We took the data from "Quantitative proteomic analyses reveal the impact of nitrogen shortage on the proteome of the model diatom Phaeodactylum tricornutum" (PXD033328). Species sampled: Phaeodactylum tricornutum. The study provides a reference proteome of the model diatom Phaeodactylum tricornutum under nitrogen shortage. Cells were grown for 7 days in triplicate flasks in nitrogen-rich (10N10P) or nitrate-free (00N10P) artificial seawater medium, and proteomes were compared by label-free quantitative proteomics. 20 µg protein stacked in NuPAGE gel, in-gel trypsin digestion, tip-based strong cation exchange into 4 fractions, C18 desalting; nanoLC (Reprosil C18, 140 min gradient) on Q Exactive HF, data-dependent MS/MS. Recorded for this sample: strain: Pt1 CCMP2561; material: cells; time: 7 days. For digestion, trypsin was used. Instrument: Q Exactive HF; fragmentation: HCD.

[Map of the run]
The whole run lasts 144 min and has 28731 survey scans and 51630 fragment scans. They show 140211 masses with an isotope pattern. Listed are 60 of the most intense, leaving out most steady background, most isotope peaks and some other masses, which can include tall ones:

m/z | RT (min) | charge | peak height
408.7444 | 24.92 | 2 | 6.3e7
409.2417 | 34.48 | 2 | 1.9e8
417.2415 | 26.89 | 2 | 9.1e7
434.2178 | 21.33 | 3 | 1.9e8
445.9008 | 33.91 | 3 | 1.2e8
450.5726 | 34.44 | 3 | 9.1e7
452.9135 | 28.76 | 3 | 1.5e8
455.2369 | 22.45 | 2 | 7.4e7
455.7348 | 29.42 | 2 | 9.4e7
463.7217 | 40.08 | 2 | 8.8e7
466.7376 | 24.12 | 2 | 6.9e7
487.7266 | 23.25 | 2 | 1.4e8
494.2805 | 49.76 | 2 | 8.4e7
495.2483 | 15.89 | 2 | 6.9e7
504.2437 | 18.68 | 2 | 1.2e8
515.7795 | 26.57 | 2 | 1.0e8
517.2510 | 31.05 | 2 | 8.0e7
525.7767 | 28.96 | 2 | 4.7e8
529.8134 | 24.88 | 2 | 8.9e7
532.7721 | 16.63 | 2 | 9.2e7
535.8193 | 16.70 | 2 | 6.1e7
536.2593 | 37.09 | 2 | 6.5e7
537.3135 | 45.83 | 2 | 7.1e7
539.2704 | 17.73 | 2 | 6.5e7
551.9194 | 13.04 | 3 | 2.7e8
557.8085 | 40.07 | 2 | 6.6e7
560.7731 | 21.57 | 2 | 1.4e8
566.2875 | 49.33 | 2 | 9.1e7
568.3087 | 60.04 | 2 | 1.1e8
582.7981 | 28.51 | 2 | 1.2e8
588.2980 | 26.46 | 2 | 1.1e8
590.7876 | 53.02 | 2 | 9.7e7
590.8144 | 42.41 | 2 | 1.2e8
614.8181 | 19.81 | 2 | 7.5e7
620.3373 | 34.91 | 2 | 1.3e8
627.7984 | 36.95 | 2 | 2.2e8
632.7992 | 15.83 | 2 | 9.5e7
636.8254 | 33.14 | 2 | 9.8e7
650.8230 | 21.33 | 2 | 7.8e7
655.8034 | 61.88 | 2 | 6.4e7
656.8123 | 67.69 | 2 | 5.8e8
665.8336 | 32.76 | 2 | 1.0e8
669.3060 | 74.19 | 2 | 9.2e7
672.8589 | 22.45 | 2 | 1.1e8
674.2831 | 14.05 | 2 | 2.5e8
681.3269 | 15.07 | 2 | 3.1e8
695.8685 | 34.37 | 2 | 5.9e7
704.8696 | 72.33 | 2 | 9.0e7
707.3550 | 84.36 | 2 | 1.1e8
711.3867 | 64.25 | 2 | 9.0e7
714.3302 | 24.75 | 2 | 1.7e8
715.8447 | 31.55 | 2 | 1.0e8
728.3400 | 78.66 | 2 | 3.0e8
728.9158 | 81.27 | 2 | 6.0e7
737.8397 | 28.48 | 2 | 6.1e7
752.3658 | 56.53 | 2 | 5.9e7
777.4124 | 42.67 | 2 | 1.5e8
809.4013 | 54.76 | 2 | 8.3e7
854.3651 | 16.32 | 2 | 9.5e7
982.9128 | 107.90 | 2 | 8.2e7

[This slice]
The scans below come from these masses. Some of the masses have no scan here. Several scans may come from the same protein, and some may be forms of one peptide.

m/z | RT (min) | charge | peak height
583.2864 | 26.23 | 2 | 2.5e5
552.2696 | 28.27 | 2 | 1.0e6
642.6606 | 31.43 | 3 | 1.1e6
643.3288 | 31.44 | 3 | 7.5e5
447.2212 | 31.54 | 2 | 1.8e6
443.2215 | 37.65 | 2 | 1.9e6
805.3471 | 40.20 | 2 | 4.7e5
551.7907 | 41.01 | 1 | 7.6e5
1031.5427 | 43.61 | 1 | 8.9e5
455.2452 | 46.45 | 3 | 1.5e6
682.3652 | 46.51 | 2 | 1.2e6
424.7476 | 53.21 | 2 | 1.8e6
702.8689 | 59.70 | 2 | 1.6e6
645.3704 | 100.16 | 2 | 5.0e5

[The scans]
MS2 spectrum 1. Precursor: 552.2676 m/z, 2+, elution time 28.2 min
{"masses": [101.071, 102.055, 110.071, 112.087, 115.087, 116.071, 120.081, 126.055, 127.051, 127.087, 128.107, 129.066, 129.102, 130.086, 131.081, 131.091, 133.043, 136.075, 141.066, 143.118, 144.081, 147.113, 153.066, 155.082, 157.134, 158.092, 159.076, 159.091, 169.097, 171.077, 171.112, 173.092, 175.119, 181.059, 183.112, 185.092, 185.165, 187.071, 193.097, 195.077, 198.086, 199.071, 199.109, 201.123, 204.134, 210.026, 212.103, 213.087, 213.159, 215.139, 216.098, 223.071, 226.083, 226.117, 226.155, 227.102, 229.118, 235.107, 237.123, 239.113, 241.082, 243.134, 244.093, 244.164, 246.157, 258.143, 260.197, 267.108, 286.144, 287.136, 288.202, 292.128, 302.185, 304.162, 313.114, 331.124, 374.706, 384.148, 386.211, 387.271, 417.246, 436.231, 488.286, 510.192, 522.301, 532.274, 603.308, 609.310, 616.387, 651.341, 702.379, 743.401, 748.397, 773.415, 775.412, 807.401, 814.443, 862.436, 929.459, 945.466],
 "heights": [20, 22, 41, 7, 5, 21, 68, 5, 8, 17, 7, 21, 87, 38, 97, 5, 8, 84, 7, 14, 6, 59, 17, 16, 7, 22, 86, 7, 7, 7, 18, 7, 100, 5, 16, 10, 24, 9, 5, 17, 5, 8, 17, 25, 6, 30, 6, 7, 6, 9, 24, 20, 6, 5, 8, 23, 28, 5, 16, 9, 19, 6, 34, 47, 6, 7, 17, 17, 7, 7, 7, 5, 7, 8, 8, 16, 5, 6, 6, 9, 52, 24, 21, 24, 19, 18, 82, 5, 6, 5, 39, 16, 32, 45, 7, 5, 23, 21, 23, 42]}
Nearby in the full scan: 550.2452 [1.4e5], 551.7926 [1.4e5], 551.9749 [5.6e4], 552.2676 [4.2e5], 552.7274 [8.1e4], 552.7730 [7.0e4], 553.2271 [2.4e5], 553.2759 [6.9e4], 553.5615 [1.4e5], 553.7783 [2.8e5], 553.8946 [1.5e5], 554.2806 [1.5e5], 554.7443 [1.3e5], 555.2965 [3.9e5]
Marked peaks:
175.12 y1 +R
304.16 y2 +E
417.25 y3 +L
532.27 y4 +D
603.31 y5 +A
702.38 y6 +V
773.42 y7 +A
945.47 y9 +GD
159.08 b2 +SA
216.10 b3 +G
331.12 b4 +D
158.09 y1-NH3
287.14 y2-NH3
141.07 b2-H2O
198.09 b3-H2O
313.11 b4-H2O
384.15 b5-H2O
131.08 a2
244.09 AGD internal
102.06 imm. E
112.09 imm. R-NH3
Best match: SAGDAVADLER
Reliability: 0.99
Not ruled out: none

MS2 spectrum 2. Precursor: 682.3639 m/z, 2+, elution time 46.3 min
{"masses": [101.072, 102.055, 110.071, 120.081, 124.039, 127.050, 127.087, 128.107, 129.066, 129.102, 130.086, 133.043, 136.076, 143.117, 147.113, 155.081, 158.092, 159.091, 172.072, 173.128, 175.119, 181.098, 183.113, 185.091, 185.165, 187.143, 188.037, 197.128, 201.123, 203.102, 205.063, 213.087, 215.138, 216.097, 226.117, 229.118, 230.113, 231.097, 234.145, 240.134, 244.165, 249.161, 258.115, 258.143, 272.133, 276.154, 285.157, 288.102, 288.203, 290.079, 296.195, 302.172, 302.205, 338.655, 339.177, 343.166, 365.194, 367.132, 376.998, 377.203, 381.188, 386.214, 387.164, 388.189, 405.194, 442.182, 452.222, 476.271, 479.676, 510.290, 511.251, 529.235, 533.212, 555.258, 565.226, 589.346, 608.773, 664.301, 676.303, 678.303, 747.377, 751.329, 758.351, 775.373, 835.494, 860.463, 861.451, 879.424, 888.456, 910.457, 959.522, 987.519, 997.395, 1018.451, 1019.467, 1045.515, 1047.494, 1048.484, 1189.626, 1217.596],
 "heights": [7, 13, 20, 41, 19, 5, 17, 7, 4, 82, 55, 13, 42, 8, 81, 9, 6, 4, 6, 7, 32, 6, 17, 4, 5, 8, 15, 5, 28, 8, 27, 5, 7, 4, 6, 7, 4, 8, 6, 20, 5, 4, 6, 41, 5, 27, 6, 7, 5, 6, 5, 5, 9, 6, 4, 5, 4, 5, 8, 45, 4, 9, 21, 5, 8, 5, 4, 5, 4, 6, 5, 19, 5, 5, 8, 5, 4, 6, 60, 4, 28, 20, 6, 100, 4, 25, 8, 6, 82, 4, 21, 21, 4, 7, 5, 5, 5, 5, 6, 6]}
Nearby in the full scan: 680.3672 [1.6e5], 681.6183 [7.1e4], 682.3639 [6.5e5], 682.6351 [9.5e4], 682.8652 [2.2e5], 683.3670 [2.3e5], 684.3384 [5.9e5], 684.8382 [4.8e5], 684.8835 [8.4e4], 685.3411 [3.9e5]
Marked peaks:
147.11 y1 +K
276.15 y2 +E
377.20 y3 +T
476.27 y4 +V
589.35 y5 +L
835.49 y7 +FV
272.13 b2 +RD
387.16 b3 +D
529.24 b5 +AA
676.30 b6 +F
338.66 b6 2+
775.37 b7 +V
388.19 b7 2+
888.46 b8 +L
987.52 b9 +V
1217.60 b11 +TE
129.10 y1-H2O
130.09 y1-NH3
258.14 y2-H2O
758.35 b7-NH3
747.38 a7
860.46 a8
959.52 a9
1189.63 a11
173.13 VT-CO internal
183.11 VT-H2O internal
201.12 VT internal
203.10 TE-CO internal
213.09 TE-H2O internal
231.10 TE internal
102.06 imm. E
120.08 imm. F
Best match: RDDAAFVLVTEK
Reliability: 0.99
Not ruled out: none

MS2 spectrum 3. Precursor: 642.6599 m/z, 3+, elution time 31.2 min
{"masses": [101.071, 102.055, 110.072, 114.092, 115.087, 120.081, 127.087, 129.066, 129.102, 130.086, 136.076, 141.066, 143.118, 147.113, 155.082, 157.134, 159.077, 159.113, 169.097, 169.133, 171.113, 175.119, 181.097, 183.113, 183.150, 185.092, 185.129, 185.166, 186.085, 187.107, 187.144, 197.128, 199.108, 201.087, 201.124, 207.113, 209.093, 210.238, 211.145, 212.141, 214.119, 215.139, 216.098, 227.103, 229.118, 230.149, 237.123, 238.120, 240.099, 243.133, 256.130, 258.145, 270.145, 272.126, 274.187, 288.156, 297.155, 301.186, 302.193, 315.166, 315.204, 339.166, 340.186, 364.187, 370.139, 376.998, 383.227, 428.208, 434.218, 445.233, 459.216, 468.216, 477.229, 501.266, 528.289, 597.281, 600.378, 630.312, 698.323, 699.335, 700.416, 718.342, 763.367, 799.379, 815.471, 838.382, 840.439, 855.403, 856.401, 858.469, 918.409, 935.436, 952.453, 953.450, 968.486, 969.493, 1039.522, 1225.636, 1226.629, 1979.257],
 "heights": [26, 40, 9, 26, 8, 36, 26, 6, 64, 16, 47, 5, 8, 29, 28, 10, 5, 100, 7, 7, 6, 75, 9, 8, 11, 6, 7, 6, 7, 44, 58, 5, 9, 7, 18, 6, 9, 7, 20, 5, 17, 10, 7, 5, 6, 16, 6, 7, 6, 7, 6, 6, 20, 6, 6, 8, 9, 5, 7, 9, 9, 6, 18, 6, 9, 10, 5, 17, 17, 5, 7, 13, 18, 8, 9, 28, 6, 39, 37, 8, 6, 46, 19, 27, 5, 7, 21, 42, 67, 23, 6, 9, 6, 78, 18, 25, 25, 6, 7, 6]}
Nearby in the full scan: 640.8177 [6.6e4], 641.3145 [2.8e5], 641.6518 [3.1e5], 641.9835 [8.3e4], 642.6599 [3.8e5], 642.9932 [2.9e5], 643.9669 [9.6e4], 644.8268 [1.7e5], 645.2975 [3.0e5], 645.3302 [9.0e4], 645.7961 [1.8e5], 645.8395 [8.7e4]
Marked peaks:
175.12 y1 +R
718.34 y6
855.40 y7 +H
428.21 y7 2+
968.49 y8 +L
1039.52 y9 +A
1225.64 y11 +SV
763.37 y14 2+ +DGQ
187.11 b2 +SV
288.16 b3 +T
838.38 y7-NH3
169.10 b2-H2O
270.15 b3-H2O
383.23 b4-H2O
159.11 a2
258.15 SVA internal
297.16 QSV-H2O internal
315.17 QSV internal
101.07 imm. Q
102.06 imm. E
110.07 imm. H
1226.63 y11 isotope
Best match: SVTIDGQSVALHGQEQTR
Reliability: 0.99
Not ruled out: none

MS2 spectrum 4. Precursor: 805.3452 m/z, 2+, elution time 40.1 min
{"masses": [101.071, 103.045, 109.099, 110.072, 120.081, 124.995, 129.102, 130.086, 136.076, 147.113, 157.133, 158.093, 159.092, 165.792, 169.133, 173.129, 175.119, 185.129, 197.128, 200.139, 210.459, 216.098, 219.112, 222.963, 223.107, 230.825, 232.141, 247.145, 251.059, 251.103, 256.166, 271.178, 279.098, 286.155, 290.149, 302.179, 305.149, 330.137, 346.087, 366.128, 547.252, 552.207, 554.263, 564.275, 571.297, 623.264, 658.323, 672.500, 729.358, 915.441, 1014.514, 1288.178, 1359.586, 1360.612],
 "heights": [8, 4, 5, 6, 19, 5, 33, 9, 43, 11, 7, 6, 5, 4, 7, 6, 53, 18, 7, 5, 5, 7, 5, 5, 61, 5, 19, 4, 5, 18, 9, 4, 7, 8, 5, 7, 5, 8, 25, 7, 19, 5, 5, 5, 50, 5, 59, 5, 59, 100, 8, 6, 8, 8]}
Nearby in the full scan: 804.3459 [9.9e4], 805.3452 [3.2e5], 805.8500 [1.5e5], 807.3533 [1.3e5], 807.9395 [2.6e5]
Marked peaks:
175.12 y1 +R
571.30 y7
658.32 y8 +S
729.36 y9 +A
915.44 y10 +W
1014.51 y11 +V
1359.59 y14 +DDD
251.10 b2 +SY
366.13 b3 +D
158.09 y1-NH3
286.16 y3-NH3
554.26 y7-NH3
223.11 a2
279.10 YD internal
346.09 DDD internal
136.08 imm. Y
159.09 imm. W
Best match: SYDDDVWASPGGGGAR
Reliability: 0.99
Not ruled out: none

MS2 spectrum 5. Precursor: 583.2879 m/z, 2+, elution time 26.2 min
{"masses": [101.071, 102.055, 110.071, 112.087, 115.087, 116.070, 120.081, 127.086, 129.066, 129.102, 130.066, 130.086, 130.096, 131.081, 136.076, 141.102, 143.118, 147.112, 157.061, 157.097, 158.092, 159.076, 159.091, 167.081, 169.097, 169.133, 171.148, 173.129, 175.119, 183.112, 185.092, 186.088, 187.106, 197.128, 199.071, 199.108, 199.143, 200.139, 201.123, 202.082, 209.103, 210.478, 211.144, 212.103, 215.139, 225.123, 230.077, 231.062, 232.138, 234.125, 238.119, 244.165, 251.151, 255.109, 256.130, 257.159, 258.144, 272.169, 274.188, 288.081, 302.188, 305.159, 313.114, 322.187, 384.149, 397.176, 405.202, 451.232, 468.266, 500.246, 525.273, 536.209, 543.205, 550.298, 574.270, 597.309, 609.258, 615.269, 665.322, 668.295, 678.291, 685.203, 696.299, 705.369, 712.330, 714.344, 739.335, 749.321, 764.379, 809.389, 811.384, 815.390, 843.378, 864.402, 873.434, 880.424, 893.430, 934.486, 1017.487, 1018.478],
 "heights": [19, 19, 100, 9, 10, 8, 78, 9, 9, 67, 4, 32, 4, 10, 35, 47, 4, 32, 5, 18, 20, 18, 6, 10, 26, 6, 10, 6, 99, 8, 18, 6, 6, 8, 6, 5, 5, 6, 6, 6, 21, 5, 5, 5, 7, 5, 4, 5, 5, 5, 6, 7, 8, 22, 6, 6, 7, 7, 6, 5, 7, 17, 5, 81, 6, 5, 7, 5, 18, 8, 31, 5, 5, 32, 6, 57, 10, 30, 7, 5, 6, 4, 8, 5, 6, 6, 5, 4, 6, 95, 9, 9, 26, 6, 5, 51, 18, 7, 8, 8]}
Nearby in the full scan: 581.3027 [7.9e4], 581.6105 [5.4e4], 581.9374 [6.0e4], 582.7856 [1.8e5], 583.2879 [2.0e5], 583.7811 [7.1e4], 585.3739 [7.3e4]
Marked peaks:
175.12 y1 +R
322.19 y2 +F
451.23 y3 +E
550.30 y4 +V
665.32 y5 +D
764.38 y6 +V
893.43 y7 +E
525.27 y8 2+ +R
500.25 b4
615.27 b5 +D
714.34 b6 +V
843.38 b7 +E
158.09 y1-NH3
305.16 y2-NH3
255.11 b2-NH3
384.15 b3-NH3
815.39 a7
574.27 prec-NH3 2+
102.06 imm. E
112.09 imm. R-NH3
120.08 imm. F
Best match: DREVDVEFR as its M+1 isotope
Reliability: 0.99
Not ruled out: none

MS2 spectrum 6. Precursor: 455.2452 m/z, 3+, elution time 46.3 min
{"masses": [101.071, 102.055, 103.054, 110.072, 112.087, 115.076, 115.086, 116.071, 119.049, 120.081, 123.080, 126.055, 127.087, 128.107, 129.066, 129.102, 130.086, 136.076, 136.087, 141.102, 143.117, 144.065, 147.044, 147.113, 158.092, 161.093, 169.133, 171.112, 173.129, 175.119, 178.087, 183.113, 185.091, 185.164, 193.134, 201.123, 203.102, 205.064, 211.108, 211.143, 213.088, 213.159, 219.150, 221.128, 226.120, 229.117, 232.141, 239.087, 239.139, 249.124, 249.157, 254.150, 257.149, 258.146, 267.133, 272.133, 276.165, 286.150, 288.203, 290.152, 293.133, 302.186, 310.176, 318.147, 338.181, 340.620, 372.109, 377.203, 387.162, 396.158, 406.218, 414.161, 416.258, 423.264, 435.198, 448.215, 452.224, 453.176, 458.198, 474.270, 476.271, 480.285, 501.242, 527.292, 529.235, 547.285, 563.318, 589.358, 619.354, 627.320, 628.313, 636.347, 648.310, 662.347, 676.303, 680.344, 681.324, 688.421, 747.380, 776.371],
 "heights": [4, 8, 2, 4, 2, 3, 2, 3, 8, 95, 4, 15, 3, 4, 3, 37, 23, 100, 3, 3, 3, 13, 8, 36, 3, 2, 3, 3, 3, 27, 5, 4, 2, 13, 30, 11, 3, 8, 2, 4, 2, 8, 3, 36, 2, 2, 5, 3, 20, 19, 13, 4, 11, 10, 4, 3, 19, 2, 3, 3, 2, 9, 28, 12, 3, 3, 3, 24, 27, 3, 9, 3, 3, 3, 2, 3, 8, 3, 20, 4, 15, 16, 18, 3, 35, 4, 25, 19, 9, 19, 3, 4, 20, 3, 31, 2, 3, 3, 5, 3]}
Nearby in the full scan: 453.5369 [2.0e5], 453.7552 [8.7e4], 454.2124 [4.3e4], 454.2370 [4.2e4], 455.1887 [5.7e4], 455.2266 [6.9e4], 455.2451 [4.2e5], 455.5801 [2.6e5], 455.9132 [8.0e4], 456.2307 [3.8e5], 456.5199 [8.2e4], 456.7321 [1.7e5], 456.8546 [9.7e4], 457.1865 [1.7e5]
The same neutral mass as scan 2, at another charge and at about the same time. Recurring here: scan 2's b2, b3, b5, b6, y1, y3, y4 and y5.
Marked peaks:
147.11 y1 +K
377.20 y3 +TE
476.27 y4 +V
589.36 y5 +L
688.42 y6 +V
272.13 b2 +RD
387.16 b3 +D
458.20 b4 +A
529.24 b5 +A
676.30 b6 +F
129.10 y1-H2O
130.09 y1-NH3
258.15 y2-H2O
480.29 y9-H2O 2+
501.24 a5
648.31 a6
102.06 imm. E
112.09 imm. R-NH3
120.08 imm. F
Best match: RDDAAFVLVTEK
Reliability: 0.99
Not ruled out: none

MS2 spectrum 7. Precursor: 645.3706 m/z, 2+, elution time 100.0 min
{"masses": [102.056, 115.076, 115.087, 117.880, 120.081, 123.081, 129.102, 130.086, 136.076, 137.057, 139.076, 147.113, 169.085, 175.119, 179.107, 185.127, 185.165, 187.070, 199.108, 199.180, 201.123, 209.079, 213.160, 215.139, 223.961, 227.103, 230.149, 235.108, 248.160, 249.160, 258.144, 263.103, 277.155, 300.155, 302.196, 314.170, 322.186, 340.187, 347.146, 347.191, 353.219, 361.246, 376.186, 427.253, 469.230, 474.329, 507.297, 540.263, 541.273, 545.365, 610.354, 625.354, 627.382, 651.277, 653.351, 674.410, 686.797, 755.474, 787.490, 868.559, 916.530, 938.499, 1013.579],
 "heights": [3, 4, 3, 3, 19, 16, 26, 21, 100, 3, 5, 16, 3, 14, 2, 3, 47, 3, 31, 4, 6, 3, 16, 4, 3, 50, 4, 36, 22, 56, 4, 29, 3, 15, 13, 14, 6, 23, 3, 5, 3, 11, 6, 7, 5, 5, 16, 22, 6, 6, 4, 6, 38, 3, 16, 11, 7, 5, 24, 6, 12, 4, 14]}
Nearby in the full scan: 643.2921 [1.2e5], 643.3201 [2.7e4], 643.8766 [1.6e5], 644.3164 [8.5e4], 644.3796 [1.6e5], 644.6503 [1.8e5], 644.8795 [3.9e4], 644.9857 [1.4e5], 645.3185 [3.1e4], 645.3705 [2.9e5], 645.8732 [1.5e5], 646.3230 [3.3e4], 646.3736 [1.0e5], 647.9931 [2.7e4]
Marked peaks:
147.11 y1 +K
248.16 y2 +T
361.25 y3 +L
474.33 y4 +L
545.37 y5 +A
674.41 y6 +E
787.49 y7 +I
916.53 y8 +E
1013.58 y9 +P
507.30 y9 2+
277.16 b2 +YL
129.10 y1-H2O
130.09 y1-NH3
230.15 y2-H2O
249.16 a2
314.17 IEA internal
340.19 LPE internal
427.25 IEAL internal
469.23 PEIE internal
540.26 PEIEA internal
653.35 PEIEAL internal
102.06 imm. E
136.08 imm. Y
Best match: YLPEIEALLTK
Reliability: 0.99
Not ruled out: none

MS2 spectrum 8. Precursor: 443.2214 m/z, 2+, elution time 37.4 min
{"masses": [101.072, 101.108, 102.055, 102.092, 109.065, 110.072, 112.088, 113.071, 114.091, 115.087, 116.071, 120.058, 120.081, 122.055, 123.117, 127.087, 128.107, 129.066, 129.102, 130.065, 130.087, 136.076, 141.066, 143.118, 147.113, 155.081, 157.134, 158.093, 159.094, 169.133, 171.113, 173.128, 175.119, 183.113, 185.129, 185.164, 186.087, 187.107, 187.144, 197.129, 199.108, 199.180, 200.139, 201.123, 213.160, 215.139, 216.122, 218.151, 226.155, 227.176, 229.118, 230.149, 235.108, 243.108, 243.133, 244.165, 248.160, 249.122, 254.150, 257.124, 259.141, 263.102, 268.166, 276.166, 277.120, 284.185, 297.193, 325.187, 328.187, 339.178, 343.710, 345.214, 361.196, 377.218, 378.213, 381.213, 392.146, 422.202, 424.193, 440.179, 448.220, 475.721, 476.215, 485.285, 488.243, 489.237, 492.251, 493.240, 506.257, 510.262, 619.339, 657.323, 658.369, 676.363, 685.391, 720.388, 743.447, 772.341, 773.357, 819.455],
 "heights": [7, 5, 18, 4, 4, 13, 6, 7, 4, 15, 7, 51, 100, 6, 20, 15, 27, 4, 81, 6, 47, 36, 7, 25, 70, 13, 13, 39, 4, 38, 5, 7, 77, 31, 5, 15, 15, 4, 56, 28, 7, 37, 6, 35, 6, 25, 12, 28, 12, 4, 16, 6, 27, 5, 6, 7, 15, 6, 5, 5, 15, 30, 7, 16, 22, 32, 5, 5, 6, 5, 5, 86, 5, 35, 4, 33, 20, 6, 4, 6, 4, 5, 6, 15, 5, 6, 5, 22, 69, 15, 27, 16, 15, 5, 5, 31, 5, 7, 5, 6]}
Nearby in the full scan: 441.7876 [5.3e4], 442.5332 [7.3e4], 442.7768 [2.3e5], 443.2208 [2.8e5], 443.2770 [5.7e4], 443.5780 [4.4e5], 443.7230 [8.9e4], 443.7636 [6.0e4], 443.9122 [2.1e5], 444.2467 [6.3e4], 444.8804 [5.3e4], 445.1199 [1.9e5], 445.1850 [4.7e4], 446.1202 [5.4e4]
Marked peaks:
147.11 y1 +K
218.15 y2 +A
381.21 y3 +Y
510.26 y4 +E
657.32 y5 +F
772.34 y6 +D
229.12 b2 +LD
129.10 y1-H2O
130.09 y1-NH3
200.14 y2-H2O
492.25 y4-H2O
201.12 a2
392.15 DFE internal
440.18 FEY internal
101.11 imm. K
102.06 imm. E
120.08 imm. F
136.08 imm. Y
Best match: LDFEYAK
Reliability: 0.99
Not ruled out: none

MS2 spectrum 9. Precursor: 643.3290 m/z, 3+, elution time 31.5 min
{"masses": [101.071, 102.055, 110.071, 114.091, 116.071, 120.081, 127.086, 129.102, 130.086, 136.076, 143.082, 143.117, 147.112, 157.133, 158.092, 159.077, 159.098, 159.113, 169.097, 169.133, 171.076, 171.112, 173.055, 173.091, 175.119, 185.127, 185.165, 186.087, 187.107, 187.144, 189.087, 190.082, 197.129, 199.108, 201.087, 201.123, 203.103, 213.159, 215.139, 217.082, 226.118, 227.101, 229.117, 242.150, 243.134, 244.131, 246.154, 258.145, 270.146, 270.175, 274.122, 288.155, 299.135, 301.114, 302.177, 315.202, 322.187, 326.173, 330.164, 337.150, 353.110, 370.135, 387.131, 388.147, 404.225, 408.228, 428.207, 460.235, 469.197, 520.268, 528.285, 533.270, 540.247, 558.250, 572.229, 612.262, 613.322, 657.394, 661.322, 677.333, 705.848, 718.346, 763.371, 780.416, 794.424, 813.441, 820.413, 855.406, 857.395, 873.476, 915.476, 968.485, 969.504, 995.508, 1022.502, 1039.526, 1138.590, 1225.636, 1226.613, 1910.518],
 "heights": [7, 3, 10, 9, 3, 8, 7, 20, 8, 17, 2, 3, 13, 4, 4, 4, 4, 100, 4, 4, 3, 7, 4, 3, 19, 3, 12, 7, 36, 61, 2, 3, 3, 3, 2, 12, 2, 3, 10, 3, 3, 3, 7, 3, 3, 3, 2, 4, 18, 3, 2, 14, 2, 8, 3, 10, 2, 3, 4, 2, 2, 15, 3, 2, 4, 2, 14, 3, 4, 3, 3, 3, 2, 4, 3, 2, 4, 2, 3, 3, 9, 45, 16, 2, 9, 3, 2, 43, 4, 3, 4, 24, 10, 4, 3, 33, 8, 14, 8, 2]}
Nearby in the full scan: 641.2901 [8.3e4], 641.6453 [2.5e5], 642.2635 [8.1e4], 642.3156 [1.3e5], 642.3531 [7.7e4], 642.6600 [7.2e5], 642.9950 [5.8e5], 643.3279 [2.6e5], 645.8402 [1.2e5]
Marked peaks:
175.12 y1 +R
404.23 y3 +QT
533.27 y4 +E
661.32 y5 +Q
718.35 y6 +G
855.41 y7 +H
428.21 y7 2+
968.49 y8 +L
1039.53 y9 +A
520.27 y9 2+
1138.59 y10 +V
1225.64 y11 +S
613.32 y11 2+
763.37 y14 2+ +DGQ
187.11 b2 +SV
288.16 b3 +T
158.09 y1-NH3
1022.50 y9-NH3
169.10 b2-H2O
270.15 b3-H2O
159.11 a2
143.12 VA-CO internal
157.13 AL-CO internal
171.11 VA internal
173.06 DG internal
185.13 AL internal
186.09 GQ internal
187.14 TI-CO internal
197.13 TI-H2O internal
201.12 VT internal
215.14 TI internal
229.12 ID internal
258.15 SVA internal
301.11 DGQ internal
322.19 ALH internal
330.16 TID internal
388.15 DGQS internal
101.07 imm. Q
102.06 imm. E
110.07 imm. H
Best match: SVTIDGQSVALHGQEQTR as its M+2 isotope
Reliability: 0.99
Not ruled out: none

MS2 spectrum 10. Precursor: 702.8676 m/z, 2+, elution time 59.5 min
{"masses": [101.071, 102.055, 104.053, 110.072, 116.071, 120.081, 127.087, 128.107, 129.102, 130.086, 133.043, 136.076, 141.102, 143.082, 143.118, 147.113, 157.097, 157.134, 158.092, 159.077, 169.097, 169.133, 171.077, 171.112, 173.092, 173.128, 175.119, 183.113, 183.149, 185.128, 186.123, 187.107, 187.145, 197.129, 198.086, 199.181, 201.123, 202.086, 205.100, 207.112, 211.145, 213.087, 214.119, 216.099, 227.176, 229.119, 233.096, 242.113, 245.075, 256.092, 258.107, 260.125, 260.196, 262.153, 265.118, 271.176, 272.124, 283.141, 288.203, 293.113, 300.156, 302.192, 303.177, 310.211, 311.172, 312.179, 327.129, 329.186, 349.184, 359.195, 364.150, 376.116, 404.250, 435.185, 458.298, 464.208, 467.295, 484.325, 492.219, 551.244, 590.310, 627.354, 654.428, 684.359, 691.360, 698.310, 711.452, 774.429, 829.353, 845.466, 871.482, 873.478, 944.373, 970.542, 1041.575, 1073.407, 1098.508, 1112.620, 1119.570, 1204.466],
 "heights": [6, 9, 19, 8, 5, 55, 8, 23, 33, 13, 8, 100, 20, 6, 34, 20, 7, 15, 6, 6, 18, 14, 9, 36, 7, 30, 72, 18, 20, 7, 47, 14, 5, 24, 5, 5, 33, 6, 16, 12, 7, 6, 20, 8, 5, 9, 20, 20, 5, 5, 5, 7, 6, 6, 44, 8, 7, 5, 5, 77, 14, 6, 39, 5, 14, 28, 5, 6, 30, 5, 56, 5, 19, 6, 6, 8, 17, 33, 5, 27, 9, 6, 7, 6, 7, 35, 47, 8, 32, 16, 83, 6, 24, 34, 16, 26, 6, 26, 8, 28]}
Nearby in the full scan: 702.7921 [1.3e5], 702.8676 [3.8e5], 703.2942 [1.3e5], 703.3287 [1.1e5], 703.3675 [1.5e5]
Marked peaks:
175.12 y1 +R
288.20 y2 +I
484.33 y4 +PV
654.43 y6 +GI
711.45 y7 +G
871.48 y8 +C[Carbamidomethyl]
970.54 y9 +V
1041.58 y10 +A
1112.62 y11 +A
293.11 b2 +YE
364.15 b3 +A
435.19 b4 +A
158.09 y1-NH3
271.18 y2-NH3
467.30 y4-NH3
265.12 a2
272.12 EAA internal
310.21 IPV internal
102.06 imm. E
133.04 imm. C(cam)
136.08 imm. Y
Best match: YEAAVC[Carbamidomethyl]GGIPVIR
Reliability: 0.99
Not ruled out: none
Probably mixed in: VTMEDMFSDSSR, charge 2, m/z 702.79; its peaks: b2 201.12, y2 262.15, y3 349.18, y4 464.21, y5 551.24, y6 698.31, y7 829.35, y8 944.37, y10 1204.47

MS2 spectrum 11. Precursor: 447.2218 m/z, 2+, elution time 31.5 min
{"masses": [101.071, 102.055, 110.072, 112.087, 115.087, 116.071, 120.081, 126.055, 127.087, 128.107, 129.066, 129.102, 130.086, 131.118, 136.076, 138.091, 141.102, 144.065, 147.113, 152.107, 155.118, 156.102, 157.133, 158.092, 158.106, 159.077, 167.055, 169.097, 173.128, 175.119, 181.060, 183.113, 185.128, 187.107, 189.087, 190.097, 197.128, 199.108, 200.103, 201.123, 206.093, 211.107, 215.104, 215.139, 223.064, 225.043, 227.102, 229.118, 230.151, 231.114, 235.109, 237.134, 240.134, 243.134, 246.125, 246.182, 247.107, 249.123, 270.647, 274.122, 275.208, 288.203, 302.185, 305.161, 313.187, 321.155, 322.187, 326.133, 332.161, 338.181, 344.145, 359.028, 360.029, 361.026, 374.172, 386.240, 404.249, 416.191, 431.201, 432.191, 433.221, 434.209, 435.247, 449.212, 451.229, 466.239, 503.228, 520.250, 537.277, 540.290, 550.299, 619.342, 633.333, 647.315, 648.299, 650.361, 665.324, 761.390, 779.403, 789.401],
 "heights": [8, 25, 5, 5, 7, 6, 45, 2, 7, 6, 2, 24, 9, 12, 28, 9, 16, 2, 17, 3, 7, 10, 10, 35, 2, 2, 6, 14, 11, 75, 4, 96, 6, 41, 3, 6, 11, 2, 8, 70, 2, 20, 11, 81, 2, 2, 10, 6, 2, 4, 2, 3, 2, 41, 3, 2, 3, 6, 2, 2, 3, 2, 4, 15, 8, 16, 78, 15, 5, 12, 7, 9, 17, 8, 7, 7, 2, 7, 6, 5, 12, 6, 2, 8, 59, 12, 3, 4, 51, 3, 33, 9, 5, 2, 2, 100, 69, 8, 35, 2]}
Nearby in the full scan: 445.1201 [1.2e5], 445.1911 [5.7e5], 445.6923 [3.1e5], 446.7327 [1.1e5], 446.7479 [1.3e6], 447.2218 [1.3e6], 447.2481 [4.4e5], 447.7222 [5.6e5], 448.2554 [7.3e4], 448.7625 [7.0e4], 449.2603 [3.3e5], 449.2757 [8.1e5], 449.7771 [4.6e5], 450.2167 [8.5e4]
Marked peaks:
175.12 y1 +R
322.19 y2 +F
451.23 y3 +E
550.30 y4 +V
665.32 y5 +D
229.12 b2 +EV
344.15 b3 +D
158.09 y1-NH3
305.16 y2-NH3
433.22 y3-H2O
647.32 y5-H2O
648.30 y5-NH3
211.11 b2-H2O
326.13 b3-H2O
102.06 a1
201.12 a2
112.09 imm. R-NH3
120.08 imm. F
Best match: EVDVEFR
Reliability: 0.99
Not ruled out: none
Probably mixed in: LELAQYR, charge 2, m/z 446.75; its peaks: b2 243.13, y2 338.18, y3 466.24, y4 537.28, y5 650.36, y6 779.40

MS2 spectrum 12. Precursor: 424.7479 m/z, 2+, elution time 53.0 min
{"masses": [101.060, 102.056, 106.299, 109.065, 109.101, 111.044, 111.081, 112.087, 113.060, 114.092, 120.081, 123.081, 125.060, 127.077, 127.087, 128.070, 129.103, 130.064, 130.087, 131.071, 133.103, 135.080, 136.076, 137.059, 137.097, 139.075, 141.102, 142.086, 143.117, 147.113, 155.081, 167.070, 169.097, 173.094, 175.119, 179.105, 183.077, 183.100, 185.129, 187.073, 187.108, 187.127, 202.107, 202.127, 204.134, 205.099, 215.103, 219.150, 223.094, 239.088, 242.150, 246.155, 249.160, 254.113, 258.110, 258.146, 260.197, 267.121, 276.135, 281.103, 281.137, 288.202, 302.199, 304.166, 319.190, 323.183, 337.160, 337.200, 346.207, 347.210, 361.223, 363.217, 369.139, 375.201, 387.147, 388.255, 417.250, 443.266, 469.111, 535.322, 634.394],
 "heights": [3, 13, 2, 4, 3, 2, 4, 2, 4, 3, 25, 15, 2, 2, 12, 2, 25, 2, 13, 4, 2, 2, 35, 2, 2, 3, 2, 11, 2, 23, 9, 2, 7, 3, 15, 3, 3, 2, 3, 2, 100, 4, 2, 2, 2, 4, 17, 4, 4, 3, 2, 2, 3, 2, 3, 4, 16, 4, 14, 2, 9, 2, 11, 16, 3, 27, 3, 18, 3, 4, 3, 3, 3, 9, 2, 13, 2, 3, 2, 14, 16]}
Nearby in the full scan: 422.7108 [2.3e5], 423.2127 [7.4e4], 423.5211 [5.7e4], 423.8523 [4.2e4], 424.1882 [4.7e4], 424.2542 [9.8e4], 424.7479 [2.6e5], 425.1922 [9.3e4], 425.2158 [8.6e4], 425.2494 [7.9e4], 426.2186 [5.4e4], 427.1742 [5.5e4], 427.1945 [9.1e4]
Marked peaks:
147.11 y1 +K
260.20 y2 +L
388.26 y4 +GA
535.32 y5 +F
634.39 y6 +V
215.10 b2 +DV
129.10 y1-H2O
130.09 y1-NH3
187.11 a2
242.15 GAL internal
276.14 FGA internal
304.17 VFG internal
375.20 VFGA internal
120.08 imm. F
Best match: DVVFGALK
Reliability: 0.98
Not ruled out: none

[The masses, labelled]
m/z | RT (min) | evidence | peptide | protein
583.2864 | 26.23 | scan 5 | DREVDVEFR as its M+1 isotope | Homoserine dehydrogenase (A0A8J9TFZ9)
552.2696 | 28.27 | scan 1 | SAGDAVADLER | Uncharacterized protein (B7FTM6)
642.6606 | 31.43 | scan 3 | SVTIDGQSVALHGQEQTR | Uncharacterized protein (B7FTM6)
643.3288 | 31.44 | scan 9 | SVTIDGQSVALHGQEQTR as its M+2 isotope | Uncharacterized protein (B7FTM6)
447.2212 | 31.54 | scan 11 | EVDVEFR | Homoserine dehydrogenase (A0A8J9TFZ9)
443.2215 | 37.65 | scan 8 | LDFEYAK | Homoserine dehydrogenase (A0A8J9TFZ9)
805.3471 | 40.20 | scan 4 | SYDDDVWASPGGGGAR | Uncharacterized protein (B7FTM6)
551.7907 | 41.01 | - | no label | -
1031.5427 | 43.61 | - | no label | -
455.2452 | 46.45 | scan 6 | RDDAAFVLVTEK | Homoserine dehydrogenase (A0A8J9TFZ9)
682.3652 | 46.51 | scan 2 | RDDAAFVLVTEK | Homoserine dehydrogenase (A0A8J9TFZ9)
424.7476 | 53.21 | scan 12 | DVVFGALK | Homoserine dehydrogenase (A0A8J9TFZ9)
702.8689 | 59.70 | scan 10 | YEAAVC[Carbamidomethyl]GGIPVIR | Homoserine dehydrogenase (A0A8J9TFZ9)
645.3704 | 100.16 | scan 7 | YLPEIEALLTK | Homoserine dehydrogenase (A0A8J9TFZ9)

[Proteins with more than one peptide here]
- Scans 1, 3, 4 and 9: 3 peptides of Uncharacterized protein (PHATRDRAFT_44302, B7FTM6). These scans cover residues 16-26, 290-307 and 458-473 of its 538 residues.
- Scans 2, 5, 6, 7, 8, 10, 11 and 12: 7 peptides of Homoserine dehydrogenase (PTTT1_LOCUS54765, A0A8J9TFZ9). These scans cover residues 104-111, 127-137, 141-162, 256-262 and 405-416 of its 432 residues.